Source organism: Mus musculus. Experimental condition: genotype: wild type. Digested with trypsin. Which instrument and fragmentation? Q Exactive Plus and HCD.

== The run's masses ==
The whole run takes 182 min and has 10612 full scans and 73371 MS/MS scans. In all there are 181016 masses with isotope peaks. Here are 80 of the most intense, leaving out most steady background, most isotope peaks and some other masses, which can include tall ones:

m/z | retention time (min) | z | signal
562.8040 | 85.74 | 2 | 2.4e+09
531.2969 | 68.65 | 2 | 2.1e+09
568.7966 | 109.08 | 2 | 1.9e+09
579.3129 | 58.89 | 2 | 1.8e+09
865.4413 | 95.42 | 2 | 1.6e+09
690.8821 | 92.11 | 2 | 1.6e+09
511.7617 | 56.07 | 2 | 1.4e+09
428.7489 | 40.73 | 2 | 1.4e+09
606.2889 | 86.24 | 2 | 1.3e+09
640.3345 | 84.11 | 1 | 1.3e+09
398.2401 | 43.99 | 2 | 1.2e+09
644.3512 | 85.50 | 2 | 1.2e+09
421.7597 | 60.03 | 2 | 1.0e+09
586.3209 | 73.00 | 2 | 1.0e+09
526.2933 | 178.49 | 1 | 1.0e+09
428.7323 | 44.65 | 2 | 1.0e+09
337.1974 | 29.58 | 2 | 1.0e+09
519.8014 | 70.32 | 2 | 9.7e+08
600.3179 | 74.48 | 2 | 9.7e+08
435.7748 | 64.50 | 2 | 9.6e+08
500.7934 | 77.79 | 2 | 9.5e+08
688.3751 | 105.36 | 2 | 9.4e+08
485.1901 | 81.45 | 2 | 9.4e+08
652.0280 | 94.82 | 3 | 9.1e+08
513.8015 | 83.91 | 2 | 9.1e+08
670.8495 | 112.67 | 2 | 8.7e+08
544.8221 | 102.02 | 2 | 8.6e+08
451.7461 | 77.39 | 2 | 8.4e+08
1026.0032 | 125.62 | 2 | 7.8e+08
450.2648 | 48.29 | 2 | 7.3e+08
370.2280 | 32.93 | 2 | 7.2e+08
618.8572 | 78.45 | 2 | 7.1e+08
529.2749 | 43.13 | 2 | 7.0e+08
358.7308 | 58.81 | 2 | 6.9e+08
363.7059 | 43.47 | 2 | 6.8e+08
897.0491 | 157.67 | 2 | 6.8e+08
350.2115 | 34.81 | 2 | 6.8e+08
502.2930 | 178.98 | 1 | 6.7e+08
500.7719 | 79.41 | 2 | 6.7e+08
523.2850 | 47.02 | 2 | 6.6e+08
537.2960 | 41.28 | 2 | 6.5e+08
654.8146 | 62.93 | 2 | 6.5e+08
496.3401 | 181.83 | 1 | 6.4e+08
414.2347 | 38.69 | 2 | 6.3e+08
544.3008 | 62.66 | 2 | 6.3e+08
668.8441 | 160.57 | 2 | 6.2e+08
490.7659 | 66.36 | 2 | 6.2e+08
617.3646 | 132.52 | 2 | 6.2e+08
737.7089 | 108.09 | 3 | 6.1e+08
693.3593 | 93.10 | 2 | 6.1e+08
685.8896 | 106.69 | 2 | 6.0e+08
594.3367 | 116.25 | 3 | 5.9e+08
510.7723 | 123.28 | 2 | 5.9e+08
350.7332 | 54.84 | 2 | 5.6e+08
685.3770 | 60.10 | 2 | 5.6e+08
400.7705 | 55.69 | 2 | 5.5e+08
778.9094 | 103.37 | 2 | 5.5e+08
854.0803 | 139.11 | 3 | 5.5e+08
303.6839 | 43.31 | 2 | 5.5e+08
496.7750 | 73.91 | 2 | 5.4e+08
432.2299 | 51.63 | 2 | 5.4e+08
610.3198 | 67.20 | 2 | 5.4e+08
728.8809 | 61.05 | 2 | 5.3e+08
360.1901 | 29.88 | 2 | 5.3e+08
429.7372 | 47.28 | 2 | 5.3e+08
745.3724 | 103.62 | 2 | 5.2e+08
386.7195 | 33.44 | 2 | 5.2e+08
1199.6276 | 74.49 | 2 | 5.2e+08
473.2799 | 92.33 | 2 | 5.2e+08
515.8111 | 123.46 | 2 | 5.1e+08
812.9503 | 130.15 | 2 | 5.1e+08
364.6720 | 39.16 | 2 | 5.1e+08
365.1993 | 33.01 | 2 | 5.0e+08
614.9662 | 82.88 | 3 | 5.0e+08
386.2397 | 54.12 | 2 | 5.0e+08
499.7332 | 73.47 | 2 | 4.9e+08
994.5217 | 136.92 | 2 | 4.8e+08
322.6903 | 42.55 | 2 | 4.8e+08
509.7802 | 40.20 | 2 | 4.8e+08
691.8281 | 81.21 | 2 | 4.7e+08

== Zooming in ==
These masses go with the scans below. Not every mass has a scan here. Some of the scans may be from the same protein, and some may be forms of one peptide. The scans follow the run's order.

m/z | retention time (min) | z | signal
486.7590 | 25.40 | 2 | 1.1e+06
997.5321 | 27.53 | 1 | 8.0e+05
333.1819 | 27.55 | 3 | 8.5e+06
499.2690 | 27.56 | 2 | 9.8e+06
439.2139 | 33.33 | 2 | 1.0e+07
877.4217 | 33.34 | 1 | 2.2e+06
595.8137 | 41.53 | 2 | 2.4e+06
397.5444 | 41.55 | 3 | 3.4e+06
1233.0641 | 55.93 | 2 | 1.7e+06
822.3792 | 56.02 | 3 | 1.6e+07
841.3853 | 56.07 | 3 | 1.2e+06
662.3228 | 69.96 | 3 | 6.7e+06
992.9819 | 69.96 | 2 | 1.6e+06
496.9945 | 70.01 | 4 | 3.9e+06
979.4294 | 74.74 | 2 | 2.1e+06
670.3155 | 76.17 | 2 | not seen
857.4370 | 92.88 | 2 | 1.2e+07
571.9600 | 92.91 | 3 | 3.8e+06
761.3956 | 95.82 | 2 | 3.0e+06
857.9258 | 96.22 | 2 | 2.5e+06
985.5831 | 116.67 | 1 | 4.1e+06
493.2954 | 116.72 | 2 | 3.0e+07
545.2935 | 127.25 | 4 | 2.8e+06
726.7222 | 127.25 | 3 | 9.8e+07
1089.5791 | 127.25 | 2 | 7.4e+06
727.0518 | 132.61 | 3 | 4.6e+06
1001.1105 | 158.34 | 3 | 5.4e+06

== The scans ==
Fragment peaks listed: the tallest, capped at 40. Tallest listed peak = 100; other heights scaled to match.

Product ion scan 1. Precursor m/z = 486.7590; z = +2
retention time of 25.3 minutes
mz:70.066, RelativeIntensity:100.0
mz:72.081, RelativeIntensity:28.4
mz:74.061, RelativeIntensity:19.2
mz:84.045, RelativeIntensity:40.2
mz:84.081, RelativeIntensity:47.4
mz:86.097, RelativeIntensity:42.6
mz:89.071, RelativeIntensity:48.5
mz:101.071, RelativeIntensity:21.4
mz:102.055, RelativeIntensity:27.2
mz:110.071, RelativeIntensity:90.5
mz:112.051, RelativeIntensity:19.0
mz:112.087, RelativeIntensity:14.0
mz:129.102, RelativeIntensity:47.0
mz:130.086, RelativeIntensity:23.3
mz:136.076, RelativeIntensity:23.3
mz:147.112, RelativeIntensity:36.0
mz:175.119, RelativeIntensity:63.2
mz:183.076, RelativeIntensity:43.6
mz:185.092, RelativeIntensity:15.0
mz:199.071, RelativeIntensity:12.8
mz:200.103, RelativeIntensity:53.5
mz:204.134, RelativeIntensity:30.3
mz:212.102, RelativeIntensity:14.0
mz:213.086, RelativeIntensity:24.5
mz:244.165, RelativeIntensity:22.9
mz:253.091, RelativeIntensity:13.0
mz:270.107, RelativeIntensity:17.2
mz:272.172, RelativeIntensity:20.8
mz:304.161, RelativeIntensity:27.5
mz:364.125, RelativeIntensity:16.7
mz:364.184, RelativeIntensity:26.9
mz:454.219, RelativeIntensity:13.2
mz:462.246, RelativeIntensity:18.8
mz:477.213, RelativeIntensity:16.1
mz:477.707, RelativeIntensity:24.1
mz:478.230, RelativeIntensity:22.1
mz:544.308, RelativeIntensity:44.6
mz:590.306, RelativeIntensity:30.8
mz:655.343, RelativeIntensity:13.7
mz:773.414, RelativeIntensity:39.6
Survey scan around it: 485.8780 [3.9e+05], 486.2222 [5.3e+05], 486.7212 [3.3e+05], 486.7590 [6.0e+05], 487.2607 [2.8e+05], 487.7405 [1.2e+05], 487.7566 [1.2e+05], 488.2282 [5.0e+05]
Best match: AQTQGPSVGK
Chance of being right: 90%
Assigned peaks: 147.112 y1, 204.134 y2, 544.308 y6, 773.414 y8, 200.103 b2, 129.102 y1-H2O, 130.086 y1-NH3, 655.343 y7-NH3, 183.076 b2-NH3, 70.066 P immonium, 72.081 V immonium, 74.061 T immonium, 84.045 Q-NH3 immonium, 84.081 K-NH3 immonium, 101.071 Q immonium

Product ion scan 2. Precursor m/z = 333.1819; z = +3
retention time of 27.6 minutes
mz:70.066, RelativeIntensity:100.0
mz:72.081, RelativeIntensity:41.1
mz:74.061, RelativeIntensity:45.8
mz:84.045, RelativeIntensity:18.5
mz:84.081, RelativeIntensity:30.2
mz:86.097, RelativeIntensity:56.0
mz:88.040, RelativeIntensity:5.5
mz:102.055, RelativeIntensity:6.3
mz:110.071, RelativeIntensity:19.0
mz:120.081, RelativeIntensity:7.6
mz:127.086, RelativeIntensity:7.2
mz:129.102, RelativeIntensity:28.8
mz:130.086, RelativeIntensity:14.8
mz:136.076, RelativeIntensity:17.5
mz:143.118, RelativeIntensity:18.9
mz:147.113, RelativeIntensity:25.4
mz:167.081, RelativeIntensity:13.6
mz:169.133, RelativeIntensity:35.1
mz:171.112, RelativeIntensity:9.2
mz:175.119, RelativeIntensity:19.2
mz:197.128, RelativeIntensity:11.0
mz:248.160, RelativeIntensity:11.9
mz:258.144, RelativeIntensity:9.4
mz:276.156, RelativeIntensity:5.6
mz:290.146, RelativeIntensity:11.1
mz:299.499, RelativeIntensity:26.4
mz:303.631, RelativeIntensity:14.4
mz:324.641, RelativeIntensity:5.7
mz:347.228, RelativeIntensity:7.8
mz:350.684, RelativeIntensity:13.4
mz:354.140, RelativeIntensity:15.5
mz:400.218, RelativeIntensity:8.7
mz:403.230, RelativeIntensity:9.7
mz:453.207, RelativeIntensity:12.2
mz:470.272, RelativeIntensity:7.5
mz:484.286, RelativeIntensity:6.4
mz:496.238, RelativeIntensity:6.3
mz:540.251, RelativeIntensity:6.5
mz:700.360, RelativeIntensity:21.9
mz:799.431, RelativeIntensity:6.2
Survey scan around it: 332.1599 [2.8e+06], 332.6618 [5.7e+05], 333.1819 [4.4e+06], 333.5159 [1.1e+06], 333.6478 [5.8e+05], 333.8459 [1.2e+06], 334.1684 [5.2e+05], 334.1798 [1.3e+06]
Best match: TPVSEHVTK
Chance of being right: 99%
Assigned peaks: 147.113 y1, 74.061 y1^2, 248.160 y2, 347.228 y3, 484.286 y4, 700.360 y6, 350.684 y6^2, 799.431 y7, 400.218 y7^2, 299.499 y8^3, 129.102 y1-H2O, 130.086 y1-NH3, 496.238 b5-H2O, 171.112 a2, 169.133 int PV-CO, 197.128 int PV, 354.140 int SEH, 453.207 int VSEH, 70.066 P immonium, 72.081 V immonium, 84.045 E-H2O immonium, 84.081 K-NH3 immonium, 102.055 E immonium, 110.071 H immonium

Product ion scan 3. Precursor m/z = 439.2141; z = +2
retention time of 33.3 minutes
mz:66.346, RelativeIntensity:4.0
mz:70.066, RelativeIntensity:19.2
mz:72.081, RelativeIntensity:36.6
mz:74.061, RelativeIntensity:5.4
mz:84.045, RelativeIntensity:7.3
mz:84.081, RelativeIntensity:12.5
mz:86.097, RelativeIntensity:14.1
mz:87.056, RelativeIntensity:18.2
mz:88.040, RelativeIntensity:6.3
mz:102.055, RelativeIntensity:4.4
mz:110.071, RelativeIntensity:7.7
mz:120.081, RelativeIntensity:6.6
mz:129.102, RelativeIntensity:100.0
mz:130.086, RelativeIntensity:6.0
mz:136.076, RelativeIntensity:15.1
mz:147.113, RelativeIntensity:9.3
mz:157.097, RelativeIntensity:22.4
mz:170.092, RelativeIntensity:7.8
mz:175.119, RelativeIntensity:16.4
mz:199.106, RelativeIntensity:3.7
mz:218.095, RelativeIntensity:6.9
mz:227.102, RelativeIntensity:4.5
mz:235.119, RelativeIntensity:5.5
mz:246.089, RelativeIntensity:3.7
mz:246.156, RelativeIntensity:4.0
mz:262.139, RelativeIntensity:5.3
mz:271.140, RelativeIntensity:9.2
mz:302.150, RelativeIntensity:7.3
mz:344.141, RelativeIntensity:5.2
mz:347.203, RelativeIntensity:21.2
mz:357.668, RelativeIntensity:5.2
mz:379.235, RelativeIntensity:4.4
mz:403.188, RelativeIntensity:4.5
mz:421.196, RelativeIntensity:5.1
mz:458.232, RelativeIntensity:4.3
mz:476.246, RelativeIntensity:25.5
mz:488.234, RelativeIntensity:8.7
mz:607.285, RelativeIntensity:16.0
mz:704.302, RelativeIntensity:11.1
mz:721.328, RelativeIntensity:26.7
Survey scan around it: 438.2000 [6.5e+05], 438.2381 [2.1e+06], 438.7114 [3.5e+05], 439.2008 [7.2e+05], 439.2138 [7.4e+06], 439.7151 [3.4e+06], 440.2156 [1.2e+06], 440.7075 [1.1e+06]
Best match: GVNMETAR
Chance of being right: 99%
Assigned peaks: 175.119 y1, 246.156 y2, 347.203 y3, 476.246 y4, 607.285 y5, 721.328 y6, 157.097 b2, 271.140 b3, 458.232 y4-H2O, 704.302 y6-NH3, 129.102 a2, 218.095 int NM-CO, 246.089 int NM, 72.081 V immonium, 74.061 T immonium, 84.045 E-H2O immonium, 87.056 N immonium, 102.055 E immonium

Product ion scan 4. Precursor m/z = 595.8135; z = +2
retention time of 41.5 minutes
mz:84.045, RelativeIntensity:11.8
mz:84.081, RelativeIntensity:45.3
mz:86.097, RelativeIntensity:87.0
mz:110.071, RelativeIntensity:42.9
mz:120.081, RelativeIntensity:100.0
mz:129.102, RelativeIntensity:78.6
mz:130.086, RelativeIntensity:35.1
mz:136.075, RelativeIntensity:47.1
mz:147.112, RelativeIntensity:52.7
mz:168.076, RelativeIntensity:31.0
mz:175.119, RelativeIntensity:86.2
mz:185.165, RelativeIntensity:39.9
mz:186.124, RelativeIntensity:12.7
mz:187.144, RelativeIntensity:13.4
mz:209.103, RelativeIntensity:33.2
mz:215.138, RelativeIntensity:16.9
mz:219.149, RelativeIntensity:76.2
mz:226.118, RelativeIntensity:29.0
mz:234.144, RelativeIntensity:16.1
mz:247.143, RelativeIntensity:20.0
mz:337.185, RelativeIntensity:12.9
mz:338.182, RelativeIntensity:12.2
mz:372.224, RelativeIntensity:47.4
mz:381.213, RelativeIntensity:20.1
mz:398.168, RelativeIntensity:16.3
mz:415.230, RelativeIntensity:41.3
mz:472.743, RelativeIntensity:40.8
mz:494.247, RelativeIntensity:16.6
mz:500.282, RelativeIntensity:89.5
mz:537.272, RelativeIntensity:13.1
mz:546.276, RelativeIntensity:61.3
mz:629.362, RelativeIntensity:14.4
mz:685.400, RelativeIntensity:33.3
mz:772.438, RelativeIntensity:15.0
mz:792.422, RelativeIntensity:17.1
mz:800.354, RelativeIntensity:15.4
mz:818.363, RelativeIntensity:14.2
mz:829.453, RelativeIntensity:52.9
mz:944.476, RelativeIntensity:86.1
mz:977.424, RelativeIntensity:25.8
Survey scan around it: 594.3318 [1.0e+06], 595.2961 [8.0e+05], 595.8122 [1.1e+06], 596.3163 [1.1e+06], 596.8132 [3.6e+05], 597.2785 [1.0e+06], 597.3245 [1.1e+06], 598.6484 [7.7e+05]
Best match: VFN[+0.9840]GSGKPIDR
Chance of being right: 99%
Assigned peaks: 175.119 y1, 500.282 y4, 685.400 y6, 772.438 y7, 829.453 y8, 415.230 y8^2, 944.476 y9, 472.743 y9^2, 546.276 y10^2, 247.143 b2, 537.272 y10-H2O^2, 219.149 a2, 186.124 int GK, 84.081 K-NH3 immonium, 86.097 L/I immonium, 120.081 F immonium

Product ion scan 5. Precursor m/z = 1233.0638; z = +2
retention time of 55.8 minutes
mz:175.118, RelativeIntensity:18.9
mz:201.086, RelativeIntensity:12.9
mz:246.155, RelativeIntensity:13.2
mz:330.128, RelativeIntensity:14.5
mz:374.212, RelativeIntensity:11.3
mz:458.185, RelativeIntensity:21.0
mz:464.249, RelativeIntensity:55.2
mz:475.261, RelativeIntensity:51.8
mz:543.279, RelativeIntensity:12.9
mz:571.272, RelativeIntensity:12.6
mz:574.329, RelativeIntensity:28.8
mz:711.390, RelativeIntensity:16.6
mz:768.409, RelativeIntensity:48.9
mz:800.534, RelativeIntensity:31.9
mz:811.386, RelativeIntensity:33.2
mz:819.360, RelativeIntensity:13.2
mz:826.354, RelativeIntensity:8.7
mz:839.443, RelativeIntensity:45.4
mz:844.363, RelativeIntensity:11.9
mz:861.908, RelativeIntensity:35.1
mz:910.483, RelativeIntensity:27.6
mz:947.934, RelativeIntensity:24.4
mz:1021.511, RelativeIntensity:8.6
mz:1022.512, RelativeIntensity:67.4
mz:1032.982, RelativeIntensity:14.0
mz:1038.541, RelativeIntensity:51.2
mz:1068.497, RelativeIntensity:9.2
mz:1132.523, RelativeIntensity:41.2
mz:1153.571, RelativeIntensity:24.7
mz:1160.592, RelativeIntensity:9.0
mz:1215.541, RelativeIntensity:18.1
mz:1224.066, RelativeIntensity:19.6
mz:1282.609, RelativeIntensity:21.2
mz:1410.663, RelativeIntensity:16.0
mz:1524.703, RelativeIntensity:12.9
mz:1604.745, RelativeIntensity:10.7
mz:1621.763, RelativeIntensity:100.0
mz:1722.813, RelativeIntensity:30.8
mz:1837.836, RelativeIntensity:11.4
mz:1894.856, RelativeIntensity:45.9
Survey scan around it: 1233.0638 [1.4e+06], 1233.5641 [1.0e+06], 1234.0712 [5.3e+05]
Best match: AEEAGIGDTPNQEDQAAGHVTQAR
Chance of being right: 99%
Assigned peaks: 175.118 y1, 246.155 y2, 374.212 y3, 475.261 y4, 574.329 y5, 711.390 y6, 768.409 y7, 839.443 y8, 910.483 y9, 1038.541 y10, 1153.571 y11, 1282.609 y12, 1410.663 y13, 1524.703 y14, 1621.763 y15, 811.386 y15^2, 1722.813 y16, 861.908 y16^2, 1837.836 y17, 1894.856 y18, 947.934 y18^2, 1032.982 y20^2, 1068.497 y21^2, 201.086 b2, 330.128 b3, 458.185 b5, 571.272 b6, 844.363 b9, 1021.511 y10-NH3, 1604.745 y15-NH3, 826.354 b9-H2O, 543.279 a6, 1224.066 p-H2O^2

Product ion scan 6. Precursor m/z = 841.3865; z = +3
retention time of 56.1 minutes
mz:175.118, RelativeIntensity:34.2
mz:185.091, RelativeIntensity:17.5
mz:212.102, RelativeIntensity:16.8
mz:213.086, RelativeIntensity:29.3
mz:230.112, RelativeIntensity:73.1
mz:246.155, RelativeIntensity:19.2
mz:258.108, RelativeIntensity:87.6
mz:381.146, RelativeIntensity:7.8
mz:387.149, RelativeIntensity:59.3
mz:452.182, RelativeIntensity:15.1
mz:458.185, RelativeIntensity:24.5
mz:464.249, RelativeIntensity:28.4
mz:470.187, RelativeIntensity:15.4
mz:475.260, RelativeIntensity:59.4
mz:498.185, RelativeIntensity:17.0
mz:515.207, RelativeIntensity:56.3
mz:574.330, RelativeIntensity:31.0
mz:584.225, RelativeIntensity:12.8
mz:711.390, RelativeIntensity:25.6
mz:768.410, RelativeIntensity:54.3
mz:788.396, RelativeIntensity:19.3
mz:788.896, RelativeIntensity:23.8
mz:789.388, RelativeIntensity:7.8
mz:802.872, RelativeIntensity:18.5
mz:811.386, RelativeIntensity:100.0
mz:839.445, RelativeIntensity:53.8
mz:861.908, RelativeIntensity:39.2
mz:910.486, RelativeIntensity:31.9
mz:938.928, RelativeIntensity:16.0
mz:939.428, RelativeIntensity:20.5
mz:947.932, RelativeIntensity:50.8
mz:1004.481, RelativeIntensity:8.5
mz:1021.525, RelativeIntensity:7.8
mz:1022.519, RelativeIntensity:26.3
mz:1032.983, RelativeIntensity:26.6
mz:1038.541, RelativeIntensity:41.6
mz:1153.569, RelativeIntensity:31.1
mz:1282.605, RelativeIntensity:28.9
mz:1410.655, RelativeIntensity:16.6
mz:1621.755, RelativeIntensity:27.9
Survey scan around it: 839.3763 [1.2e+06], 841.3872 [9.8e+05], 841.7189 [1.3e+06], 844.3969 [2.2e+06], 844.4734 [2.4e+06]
Against scan 5, this peptide measures about 57.02 Da heavier. The peaks in common include that scan's y11, y12, y13, y15, y15^2, y16^2, y18^2 and y20^2. Moved by the same mass: that scan's b2 to 258.108, b3 to 387.149, b5 to 515.207.
Best match: [+57.0215]-AEEAGIGDTPNQEDQAAGHVTQAR
Chance of being right: 70%
Also possible: something else 30%
Assigned peaks: 175.118 y1, 246.155 y2, 475.260 y4, 574.330 y5, 711.390 y6, 768.410 y7, 839.445 y8, 910.486 y9, 1038.541 y10, 1153.569 y11, 1282.605 y12, 1410.655 y13, 1621.755 y15, 811.386 y15^2, 861.908 y16^2, 947.932 y18^2, 1004.481 y19^2, 1032.983 y20^2, 258.108 b2, 387.149 b3, 458.185 b4, 515.207 b5, 1021.525 y10-NH3, 802.872 y15-NH3^2, 938.928 y18-H2O^2, 939.428 y18-NH3^2, 230.112 a2, 212.102 int PN, 584.225 int PNQED

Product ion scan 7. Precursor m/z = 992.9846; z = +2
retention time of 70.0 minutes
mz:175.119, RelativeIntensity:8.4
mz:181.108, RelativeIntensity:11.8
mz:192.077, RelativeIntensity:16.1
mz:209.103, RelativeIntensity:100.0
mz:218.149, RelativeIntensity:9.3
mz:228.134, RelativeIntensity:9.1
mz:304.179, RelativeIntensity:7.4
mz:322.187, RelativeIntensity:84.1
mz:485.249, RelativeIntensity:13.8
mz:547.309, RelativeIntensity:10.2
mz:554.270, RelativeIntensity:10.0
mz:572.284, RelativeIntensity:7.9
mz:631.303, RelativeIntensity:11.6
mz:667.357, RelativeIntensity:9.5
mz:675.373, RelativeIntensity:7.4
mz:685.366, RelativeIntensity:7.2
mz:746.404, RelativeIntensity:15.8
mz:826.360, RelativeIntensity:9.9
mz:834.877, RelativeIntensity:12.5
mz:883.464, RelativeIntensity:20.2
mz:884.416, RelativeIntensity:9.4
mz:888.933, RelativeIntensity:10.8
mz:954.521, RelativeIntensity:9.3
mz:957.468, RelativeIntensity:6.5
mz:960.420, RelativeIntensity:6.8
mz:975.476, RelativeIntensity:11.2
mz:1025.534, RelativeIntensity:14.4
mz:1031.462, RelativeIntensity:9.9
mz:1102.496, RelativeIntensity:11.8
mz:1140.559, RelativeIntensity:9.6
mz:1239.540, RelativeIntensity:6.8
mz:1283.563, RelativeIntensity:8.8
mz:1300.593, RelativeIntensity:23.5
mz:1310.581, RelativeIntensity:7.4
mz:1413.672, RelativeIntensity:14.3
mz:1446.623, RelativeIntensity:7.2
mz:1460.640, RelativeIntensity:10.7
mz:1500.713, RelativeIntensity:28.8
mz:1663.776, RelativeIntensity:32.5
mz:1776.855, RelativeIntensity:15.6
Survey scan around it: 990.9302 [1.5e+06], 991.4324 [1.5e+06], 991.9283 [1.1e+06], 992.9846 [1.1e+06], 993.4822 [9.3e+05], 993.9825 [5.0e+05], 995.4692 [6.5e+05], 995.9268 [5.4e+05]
Best match: AHLYSLC[+57.0215]DAAHAQTEVAK
Chance of being right: 99%
Assigned peaks: 218.149 y2, 547.309 y5, 675.373 y6, 746.404 y7, 883.464 y8, 1025.534 y10, 1140.559 y11, 1300.593 y12, 1413.672 y13, 1500.713 y14, 1663.776 y15, 1776.855 y16, 888.933 y16^2, 957.468 y17^2, 209.103 b2, 322.187 b3, 485.249 b4, 572.284 b5, 685.366 b6, 960.420 b8, 1031.462 b9, 1102.496 b10, 1239.540 b11, 1310.581 b12, 834.877 b15^2, 884.416 b16^2, 1283.563 y12-NH3, 304.179 b3-H2O, 554.270 b5-H2O, 667.357 b6-H2O, 826.360 b15-NH3^2, 181.108 a2

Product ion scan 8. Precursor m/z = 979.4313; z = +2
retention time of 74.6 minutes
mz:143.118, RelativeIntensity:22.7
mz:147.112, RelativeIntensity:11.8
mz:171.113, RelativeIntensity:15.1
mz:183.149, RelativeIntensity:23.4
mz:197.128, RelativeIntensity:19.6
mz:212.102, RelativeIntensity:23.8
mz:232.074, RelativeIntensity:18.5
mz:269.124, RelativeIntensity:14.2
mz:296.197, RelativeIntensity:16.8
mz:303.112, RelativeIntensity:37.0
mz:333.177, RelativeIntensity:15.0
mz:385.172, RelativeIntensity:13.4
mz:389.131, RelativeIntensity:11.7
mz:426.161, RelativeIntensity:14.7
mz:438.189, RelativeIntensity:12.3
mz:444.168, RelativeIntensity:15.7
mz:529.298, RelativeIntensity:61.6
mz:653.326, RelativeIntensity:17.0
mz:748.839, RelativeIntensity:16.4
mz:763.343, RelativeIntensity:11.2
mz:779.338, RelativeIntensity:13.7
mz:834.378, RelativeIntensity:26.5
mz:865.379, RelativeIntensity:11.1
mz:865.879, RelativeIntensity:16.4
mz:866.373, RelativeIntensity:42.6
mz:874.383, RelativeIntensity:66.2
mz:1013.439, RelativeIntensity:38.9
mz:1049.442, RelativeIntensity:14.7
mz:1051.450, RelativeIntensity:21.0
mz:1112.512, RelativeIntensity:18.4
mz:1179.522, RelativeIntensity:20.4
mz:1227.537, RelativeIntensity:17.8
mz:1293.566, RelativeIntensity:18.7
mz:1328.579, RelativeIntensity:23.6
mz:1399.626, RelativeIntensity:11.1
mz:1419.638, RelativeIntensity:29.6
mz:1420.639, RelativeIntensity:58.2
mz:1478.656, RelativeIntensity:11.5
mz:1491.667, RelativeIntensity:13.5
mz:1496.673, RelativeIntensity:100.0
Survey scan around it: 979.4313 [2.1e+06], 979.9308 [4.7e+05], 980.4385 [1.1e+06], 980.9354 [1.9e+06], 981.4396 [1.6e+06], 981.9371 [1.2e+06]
Best match: GSSETPATDVFSSTEEGEK
Chance of being right: 99%
Assigned peaks: 147.112 y1, 333.177 y3, 779.338 y7, 866.373 y8, 1013.439 y9, 1112.512 y10, 1227.537 y11, 1328.579 y12, 1399.626 y13, 1496.673 y14, 748.839 y14^2, 1179.522 b12, 444.168 b5-H2O, 385.172 int PATD

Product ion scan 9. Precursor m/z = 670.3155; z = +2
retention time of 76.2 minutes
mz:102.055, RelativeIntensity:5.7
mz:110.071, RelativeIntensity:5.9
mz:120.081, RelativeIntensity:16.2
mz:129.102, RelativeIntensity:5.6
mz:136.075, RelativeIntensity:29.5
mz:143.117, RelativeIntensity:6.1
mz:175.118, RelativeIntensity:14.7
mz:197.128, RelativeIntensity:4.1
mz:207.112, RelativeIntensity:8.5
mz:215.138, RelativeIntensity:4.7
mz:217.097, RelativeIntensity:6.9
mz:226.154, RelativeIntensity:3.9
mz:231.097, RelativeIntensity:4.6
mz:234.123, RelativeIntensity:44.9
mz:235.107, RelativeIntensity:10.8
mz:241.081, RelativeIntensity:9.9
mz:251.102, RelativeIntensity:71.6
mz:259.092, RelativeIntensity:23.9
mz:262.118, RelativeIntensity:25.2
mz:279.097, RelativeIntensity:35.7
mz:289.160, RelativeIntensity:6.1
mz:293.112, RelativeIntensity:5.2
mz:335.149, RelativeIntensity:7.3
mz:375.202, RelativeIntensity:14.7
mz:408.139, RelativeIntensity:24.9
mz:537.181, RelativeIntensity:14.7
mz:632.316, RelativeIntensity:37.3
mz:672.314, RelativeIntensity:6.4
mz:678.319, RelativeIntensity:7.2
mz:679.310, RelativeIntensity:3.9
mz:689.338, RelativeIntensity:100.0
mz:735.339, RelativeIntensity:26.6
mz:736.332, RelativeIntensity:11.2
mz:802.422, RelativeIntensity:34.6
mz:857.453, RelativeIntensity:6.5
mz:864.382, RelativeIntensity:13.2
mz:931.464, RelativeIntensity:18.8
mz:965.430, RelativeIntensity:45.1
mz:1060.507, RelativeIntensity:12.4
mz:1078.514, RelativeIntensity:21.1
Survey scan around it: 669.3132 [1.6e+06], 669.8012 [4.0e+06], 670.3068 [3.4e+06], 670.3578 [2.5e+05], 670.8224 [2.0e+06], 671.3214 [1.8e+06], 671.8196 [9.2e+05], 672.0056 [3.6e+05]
Best match: NFITQ[+0.9840]GPYENR
Chance of being right: 99%
Assigned peaks: 175.118 y1, 289.160 y2, 678.319 y5, 735.339 y6, 864.382 y7, 965.430 y8, 1078.514 y9, 262.118 b2, 375.202 b3, 1060.507 y9-H2O, 234.123 a2, 102.055 E immonium, 120.081 F immonium, 136.075 Y immonium

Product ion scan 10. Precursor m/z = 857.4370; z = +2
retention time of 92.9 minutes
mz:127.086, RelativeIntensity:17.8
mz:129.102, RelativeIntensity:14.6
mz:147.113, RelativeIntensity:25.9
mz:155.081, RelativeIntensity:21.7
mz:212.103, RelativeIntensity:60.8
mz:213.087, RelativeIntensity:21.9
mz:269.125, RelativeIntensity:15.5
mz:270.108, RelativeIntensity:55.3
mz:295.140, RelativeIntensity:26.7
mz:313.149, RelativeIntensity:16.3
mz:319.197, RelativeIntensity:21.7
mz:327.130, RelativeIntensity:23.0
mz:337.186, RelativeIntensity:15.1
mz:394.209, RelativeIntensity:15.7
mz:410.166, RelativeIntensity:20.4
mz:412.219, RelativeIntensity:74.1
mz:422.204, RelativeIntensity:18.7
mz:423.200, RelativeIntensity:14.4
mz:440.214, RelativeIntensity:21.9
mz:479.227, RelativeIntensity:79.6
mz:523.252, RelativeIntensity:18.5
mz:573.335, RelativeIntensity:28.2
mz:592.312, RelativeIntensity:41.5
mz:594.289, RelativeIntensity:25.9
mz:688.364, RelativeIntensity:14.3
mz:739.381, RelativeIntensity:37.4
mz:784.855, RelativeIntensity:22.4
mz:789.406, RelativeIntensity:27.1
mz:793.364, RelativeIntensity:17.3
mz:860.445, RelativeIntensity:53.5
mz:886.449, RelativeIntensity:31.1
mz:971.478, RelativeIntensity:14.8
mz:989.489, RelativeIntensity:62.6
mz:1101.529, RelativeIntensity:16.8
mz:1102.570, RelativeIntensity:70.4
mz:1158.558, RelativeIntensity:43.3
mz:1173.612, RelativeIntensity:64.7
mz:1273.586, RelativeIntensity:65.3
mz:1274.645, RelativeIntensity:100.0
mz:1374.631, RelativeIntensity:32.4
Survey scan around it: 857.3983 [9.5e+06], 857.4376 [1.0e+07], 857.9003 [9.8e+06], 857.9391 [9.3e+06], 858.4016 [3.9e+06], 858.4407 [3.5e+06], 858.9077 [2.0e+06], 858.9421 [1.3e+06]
Best match: GPDGLTALEATDNQAIK
Chance of being right: 99%
Assigned peaks: 147.113 y1, 573.335 y5, 688.364 y6, 789.406 y7, 860.445 y8, 989.489 y9, 1102.570 y10, 1173.612 y11, 155.081 b2, 270.108 b3, 327.130 b4, 440.214 b5, 129.102 y1-H2O, 971.478 y9-H2O, 422.204 b5-H2O, 523.252 b6-H2O, 594.289 b7-H2O, 127.086 a2, 412.219 a5, 213.087 int PD

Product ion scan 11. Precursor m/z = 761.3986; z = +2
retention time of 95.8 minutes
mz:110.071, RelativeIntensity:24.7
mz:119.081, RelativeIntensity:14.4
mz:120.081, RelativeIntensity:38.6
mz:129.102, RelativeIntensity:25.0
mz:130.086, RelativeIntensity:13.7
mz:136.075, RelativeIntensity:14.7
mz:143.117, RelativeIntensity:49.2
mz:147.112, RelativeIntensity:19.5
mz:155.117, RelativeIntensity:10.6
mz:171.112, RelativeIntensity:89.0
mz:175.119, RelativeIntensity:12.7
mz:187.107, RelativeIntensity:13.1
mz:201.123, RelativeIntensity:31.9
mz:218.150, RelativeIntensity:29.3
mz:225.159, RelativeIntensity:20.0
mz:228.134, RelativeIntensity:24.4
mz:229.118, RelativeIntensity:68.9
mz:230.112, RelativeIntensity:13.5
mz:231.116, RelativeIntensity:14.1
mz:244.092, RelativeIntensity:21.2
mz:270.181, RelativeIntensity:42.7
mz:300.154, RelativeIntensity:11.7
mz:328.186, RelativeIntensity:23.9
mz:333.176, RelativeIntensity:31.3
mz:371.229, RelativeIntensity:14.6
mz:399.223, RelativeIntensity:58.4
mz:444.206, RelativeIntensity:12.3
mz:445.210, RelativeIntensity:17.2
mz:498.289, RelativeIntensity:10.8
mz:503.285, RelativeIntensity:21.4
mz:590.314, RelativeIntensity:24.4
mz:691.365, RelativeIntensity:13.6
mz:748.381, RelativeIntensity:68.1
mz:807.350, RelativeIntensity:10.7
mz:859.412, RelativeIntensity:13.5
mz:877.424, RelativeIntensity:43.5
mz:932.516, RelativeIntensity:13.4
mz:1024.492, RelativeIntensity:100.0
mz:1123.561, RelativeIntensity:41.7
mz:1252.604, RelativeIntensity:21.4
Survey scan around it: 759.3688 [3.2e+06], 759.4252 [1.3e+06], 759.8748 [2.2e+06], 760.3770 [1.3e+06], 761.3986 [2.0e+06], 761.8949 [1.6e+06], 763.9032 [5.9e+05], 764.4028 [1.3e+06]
Best match: AVVQ[+0.9840]VFEGTSGIDAK
Chance of being right: 99%
Assigned peaks: 147.112 y1, 218.150 y2, 333.176 y3, 503.285 y5, 590.314 y6, 691.365 y7, 748.381 y8, 877.424 y9, 1024.492 y10, 1123.561 y11, 1252.604 y12, 171.112 b2, 270.181 b3, 399.223 b4, 498.289 b5, 129.102 y1-H2O, 130.086 y1-NH3, 201.123 y2-NH3, 859.412 y9-H2O, 143.117 a2, 371.229 a4, 229.118 int VQ[+0.9840], 300.154 int IDA, 328.186 int VVQ[+0.9840], 120.081 F immonium

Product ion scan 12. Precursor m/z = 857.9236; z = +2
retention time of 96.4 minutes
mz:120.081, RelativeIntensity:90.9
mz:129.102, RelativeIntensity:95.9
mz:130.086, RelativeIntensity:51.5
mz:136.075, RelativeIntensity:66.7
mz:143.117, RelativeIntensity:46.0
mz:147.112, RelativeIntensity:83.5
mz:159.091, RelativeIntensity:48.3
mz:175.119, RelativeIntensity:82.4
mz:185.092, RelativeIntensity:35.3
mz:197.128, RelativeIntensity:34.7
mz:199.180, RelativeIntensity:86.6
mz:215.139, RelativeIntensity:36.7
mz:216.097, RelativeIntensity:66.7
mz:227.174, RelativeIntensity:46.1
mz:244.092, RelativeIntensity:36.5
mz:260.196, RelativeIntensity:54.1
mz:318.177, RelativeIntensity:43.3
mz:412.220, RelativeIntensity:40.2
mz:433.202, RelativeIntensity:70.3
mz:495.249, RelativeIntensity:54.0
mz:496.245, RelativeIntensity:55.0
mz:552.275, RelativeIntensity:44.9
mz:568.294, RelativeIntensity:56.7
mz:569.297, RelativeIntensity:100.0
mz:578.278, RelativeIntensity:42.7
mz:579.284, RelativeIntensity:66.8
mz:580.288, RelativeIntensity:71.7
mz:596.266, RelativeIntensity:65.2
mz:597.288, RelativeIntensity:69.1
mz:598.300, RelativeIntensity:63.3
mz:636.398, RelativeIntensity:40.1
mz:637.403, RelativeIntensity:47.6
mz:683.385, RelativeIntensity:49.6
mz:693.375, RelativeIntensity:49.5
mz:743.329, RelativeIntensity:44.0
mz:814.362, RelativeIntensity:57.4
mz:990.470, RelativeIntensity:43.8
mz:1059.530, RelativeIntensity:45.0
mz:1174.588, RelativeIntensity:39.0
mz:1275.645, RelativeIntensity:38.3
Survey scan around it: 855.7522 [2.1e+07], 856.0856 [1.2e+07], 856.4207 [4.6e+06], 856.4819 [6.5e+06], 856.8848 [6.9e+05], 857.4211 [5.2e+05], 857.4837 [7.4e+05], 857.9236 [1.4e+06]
Against scan 10, this peptide measures about 0.97 Da heavier. Recurring here: scan 10's y1. Moved by the same mass: that scan's y9 to 990.470, y11 to 1174.588.
Best match: GPDGLTALEATDN[+0.9840]QAIK
Chance of being right: 55%
Also possible: GPDGLTALEATDNQ[+0.9840]AIK 20%; something else 25%
The fragments leave the site open.
Assigned peaks, assuming the first: 147.112 y1, 260.196 y2, 990.470 y9, 552.275 y10^2, 1174.588 y11, 1275.645 y12, 129.102 y1-H2O, 130.086 y1-NH3, 579.284 y11-NH3^2

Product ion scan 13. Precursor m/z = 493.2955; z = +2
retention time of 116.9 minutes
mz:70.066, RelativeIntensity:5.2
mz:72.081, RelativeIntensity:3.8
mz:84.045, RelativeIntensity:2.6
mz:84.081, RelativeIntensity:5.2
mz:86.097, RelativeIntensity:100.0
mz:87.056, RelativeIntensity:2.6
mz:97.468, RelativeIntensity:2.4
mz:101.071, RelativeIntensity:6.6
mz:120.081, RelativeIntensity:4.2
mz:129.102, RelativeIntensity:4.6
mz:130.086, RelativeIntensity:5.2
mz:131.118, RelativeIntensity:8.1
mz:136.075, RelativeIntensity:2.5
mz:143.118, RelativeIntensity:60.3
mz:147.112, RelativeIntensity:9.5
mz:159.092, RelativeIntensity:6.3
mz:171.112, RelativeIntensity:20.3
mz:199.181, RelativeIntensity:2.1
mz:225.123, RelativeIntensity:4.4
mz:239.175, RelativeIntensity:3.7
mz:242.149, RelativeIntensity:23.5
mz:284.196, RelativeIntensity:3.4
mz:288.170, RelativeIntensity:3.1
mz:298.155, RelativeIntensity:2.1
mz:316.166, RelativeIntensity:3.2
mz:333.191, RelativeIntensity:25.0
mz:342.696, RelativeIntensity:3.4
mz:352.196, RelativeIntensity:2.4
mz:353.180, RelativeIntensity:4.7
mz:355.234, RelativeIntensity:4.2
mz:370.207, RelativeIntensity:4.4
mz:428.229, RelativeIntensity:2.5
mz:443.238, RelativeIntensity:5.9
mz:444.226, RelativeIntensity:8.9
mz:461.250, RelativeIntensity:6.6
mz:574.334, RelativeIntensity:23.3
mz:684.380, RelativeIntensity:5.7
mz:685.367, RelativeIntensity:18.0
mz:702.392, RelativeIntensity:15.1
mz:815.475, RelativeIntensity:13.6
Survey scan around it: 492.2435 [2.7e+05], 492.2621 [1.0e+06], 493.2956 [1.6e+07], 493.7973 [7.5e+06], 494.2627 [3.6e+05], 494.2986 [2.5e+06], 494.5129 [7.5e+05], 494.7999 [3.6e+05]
Best match: GLLQLQWK
Chance of being right: 99%
Assigned peaks: 147.112 y1, 333.191 y2, 461.250 y3, 574.334 y4, 702.392 y5, 815.475 y6, 171.112 b2, 284.196 b3, 129.102 y1-H2O, 130.086 y1-NH3, 316.166 y2-NH3, 443.238 y3-H2O, 444.226 y3-NH3, 685.367 y5-NH3, 143.118 a2, 242.149 int LQ, 355.234 int LLQ, 370.207 int QLQ, 428.229 int LQW, 84.045 Q-NH3 immonium, 84.081 K-NH3 immonium, 86.097 L/I immonium, 101.071 Q immonium, 159.092 W immonium

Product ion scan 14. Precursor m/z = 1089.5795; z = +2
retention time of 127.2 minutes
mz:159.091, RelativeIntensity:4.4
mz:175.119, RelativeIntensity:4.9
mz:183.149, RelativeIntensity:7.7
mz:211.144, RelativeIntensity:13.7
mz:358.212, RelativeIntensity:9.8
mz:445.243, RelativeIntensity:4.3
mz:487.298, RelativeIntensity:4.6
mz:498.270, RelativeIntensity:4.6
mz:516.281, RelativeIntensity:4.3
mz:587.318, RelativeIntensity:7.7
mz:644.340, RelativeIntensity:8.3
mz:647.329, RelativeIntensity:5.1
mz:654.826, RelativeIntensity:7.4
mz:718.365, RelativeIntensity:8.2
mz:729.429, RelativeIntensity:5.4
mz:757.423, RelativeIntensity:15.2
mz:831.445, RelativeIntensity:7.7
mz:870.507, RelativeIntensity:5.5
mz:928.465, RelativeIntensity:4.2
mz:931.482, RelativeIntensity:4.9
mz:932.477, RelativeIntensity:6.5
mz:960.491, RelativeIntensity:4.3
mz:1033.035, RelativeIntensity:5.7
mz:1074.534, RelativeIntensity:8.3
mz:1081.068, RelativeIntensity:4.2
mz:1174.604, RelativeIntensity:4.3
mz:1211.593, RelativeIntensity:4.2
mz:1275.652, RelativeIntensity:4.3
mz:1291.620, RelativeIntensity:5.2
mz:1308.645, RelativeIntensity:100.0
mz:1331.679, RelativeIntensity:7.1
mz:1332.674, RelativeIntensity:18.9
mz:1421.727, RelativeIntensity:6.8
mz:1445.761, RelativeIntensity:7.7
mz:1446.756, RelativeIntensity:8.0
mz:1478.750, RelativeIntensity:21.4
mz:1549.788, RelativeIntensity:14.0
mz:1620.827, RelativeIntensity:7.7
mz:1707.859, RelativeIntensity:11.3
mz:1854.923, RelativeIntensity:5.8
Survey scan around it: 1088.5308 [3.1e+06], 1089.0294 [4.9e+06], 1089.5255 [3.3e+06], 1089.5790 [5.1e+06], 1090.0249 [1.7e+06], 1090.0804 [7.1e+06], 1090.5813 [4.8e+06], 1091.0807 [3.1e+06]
Best match: IPIFSAAGLPHNEIAAQIC[+57.0215]R
Chance of being right: 99%
Assigned peaks: 175.119 y1, 647.329 y5, 718.365 y6, 831.445 y7, 960.491 y8, 1074.534 y9, 1211.593 y10, 1308.645 y11, 654.826 y11^2, 1421.727 y12, 1478.750 y13, 1549.788 y14, 1620.827 y15, 1707.859 y16, 1854.923 y17, 1033.035 y19^2, 211.144 b2, 757.423 b8, 870.507 b9, 1291.620 y11-NH3, 183.149 a2, 729.429 a8, 1081.068 p-NH3^2, 358.212 int PIF, 445.243 int PIFS, 516.281 int PIFSA, 587.318 int PIFSAA

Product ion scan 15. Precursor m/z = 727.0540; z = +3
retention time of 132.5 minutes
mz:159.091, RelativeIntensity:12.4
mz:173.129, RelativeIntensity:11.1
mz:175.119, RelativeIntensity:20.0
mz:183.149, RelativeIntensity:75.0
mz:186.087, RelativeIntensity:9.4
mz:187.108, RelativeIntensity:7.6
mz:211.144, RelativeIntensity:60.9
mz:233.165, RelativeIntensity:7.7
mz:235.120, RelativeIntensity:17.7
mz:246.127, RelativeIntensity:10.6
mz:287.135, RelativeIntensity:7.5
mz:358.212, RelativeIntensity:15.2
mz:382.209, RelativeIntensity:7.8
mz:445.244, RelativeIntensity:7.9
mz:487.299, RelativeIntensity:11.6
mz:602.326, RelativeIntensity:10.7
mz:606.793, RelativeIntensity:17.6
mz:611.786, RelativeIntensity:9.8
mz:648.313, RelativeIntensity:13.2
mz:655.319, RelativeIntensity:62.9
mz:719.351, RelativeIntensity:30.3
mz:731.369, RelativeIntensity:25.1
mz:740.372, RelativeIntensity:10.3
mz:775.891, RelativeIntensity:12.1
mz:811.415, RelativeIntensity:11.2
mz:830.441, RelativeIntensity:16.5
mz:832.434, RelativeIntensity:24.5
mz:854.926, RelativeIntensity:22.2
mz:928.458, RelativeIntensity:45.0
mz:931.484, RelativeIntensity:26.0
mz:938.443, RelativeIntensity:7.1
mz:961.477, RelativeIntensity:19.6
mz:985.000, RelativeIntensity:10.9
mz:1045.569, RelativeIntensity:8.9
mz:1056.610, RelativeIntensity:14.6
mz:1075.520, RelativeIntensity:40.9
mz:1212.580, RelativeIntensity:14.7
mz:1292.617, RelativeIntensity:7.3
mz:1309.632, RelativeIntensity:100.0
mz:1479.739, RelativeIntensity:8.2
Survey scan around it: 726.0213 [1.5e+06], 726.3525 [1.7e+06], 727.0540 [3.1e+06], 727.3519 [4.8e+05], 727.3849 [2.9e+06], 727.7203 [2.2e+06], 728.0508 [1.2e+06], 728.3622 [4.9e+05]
Against scan 14, this peptide measures about 1.00 Da heavier. The peaks in common include scan 14's b2 and y1. Shifted by that mass: that scan's y5 to 648.313, y6 to 719.351, y7 to 832.434, y8 to 961.477, y9 to 1075.520.
Best match: IPIFSAAGLPHNEIAAQ[+0.9840]IC[+57.0215]R
Chance of being right: 90%
Assigned peaks: 175.119 y1, 648.313 y5, 719.351 y6, 832.434 y7, 961.477 y8, 1075.520 y9, 1212.580 y10, 606.793 y10^2, 1309.632 y11, 655.319 y11^2, 1479.739 y13, 740.372 y13^2, 775.891 y14^2, 811.415 y15^2, 854.926 y16^2, 928.458 y17^2, 985.000 y18^2, 211.144 b2, 1292.617 y11-NH3, 731.369 y13-H2O^2, 183.149 a2, 235.120 int PH, 287.135 int SAAG, 358.212 int PIF, 445.244 int PIFS

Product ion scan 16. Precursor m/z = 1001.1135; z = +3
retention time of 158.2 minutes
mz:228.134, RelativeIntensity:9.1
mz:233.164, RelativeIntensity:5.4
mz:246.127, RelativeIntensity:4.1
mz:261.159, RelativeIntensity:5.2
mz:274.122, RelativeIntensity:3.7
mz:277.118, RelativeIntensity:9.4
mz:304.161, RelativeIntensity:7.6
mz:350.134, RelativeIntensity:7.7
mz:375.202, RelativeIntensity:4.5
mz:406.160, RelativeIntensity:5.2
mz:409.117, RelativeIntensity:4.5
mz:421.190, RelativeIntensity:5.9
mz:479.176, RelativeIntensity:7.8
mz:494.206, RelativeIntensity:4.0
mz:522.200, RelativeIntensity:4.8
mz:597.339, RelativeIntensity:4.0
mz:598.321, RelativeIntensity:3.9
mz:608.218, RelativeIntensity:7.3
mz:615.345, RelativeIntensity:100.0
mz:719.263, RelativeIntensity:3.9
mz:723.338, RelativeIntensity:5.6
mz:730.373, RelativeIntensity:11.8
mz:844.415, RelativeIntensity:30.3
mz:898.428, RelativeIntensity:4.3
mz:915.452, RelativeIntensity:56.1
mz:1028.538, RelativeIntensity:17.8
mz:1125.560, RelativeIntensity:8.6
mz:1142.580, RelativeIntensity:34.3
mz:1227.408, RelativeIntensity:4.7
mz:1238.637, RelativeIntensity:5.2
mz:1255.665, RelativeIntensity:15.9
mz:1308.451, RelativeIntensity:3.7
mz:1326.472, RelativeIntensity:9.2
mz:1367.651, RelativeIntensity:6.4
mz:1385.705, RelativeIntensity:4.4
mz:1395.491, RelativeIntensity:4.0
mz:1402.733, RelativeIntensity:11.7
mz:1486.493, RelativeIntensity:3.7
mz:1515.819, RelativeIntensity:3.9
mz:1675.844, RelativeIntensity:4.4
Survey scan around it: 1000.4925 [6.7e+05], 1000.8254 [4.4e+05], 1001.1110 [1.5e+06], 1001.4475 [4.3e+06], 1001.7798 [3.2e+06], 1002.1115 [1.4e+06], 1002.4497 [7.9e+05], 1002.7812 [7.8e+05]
Best match: SDFEEN[+0.9840]GSMDNVC[+57.0215]LFLNLANDPTIER
Chance of being right: 70%
Also possible: SDFEENGSMDN[+0.9840]VC[+57.0215]LFLNLANDPTIER 20%
The fragments leave the site open.
Assigned peaks, assuming the first: 304.161 y2, 615.345 y5, 730.373 y6, 844.415 y7, 915.452 y8, 1028.538 y9, 1142.580 y10, 1255.665 y11, 1402.733 y12, 1515.819 y13, 1675.844 y14, 350.134 b3, 479.176 b4, 608.218 b5, 1227.408 b11, 1326.472 b12, 597.339 y5-H2O, 598.321 y5-NH3, 898.428 y8-NH3, 1125.560 y10-NH3, 1238.637 y11-NH3, 1385.705 y12-NH3, 228.134 int LN, 233.164 int LF-CO, 246.127 int C[+57.0215]L-CO, 261.159 int LF, 274.122 int C[+57.0215]L, 277.118 int FE, 375.202 int FLN, 406.160 int FEE, 421.190 int C[+57.0215]LF

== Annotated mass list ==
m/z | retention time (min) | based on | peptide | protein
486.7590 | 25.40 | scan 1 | AQTQGPSVGK | Mapt
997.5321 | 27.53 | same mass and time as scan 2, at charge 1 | TPVSEHVTK | Alb
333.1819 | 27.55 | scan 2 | TPVSEHVTK | Alb
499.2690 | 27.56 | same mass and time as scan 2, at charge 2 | TPVSEHVTK | Alb
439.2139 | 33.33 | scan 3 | GVNMETAR | Atp6v1b2 (or a close relative)
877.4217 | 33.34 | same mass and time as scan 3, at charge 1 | GVNMETAR | Atp6v1b2 (or a close relative)
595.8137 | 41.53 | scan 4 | VFN[+0.9840]GSGKPIDR | Atp6v1b2
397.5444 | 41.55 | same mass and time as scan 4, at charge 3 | VFN[+0.9840]GSGKPIDR | Atp6v1b2
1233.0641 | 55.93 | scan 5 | AEEAGIGDTPNQEDQAAGHVTQAR | a variant or close relative of Mapt
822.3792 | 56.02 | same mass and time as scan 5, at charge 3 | AEEAGIGDTPNQEDQAAGHVTQAR | a variant or close relative of Mapt
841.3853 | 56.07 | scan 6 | [+57.0215]-AEEAGIGDTPNQEDQAAGHVTQAR (uncertain) | a variant or close relative of Mapt, if the peptide is right
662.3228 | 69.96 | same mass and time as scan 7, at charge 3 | AHLYSLC[+57.0215]DAAHAQTEVAK | Tomm70
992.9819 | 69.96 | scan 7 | AHLYSLC[+57.0215]DAAHAQTEVAK | Tomm70
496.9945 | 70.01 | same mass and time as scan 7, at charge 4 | AHLYSLC[+57.0215]DAAHAQTEVAK | Tomm70
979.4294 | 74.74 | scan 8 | GSSETPATDVFSSTEEGEK | Psmd12
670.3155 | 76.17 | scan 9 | NFITQ[+0.9840]GPYENR | Atp6v1b2 (or a close relative)
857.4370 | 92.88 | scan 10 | GPDGLTALEATDNQAIK | Mtpn
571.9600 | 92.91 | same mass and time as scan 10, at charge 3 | GPDGLTALEATDNQAIK | Mtpn
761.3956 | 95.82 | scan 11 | AVVQ[+0.9840]VFEGTSGIDAK | Atp6v1b2
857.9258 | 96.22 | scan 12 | GPDGLTALEATDN[+0.9840]QAIK (uncertain) | Mtpn, if the peptide is right
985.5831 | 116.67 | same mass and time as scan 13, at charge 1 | GLLQLQWK | Tomm70
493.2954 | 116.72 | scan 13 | GLLQLQWK | Tomm70
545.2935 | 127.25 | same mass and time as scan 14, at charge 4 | IPIFSAAGLPHNEIAAQIC[+57.0215]R | Atp6v1b2 (or a close relative)
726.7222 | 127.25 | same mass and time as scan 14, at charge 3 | IPIFSAAGLPHNEIAAQIC[+57.0215]R | Atp6v1b2 (or a close relative)
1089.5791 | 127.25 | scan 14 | IPIFSAAGLPHNEIAAQIC[+57.0215]R | Atp6v1b2 (or a close relative)
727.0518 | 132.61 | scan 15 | IPIFSAAGLPHNEIAAQ[+0.9840]IC[+57.0215]R | Atp6v1b2 (or a close relative)
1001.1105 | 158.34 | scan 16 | SDFEEN[+0.9840]GSMDNVC[+57.0215]LFLNLANDPTIER (site uncertain) | Atp6v1b2

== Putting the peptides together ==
- Scans 1 and 5: 2 peptides of Microtubule-associated protein tau (Mapt, P10637) or of its close relatives. Scan 6 may belong here too.
- Scans 3, 4, 9, 11, 14, 15 and 16: 6 peptides of V-type proton ATPase subunit B, brain isoform (Atp6v1b2, P62814). These scans cover residues 94-108, 131-141, 189-208, 235-242, 246-271 and 461-471 of its 511 residues. 3 of the peptides could also come from a close relative.
- Scans 7 and 13: 2 peptides of Mitochondrial import receptor subunit TOM70 (Tomm70, Q9CZW5). These scans cover residues 520-527 and 585-602 of its 611 residues.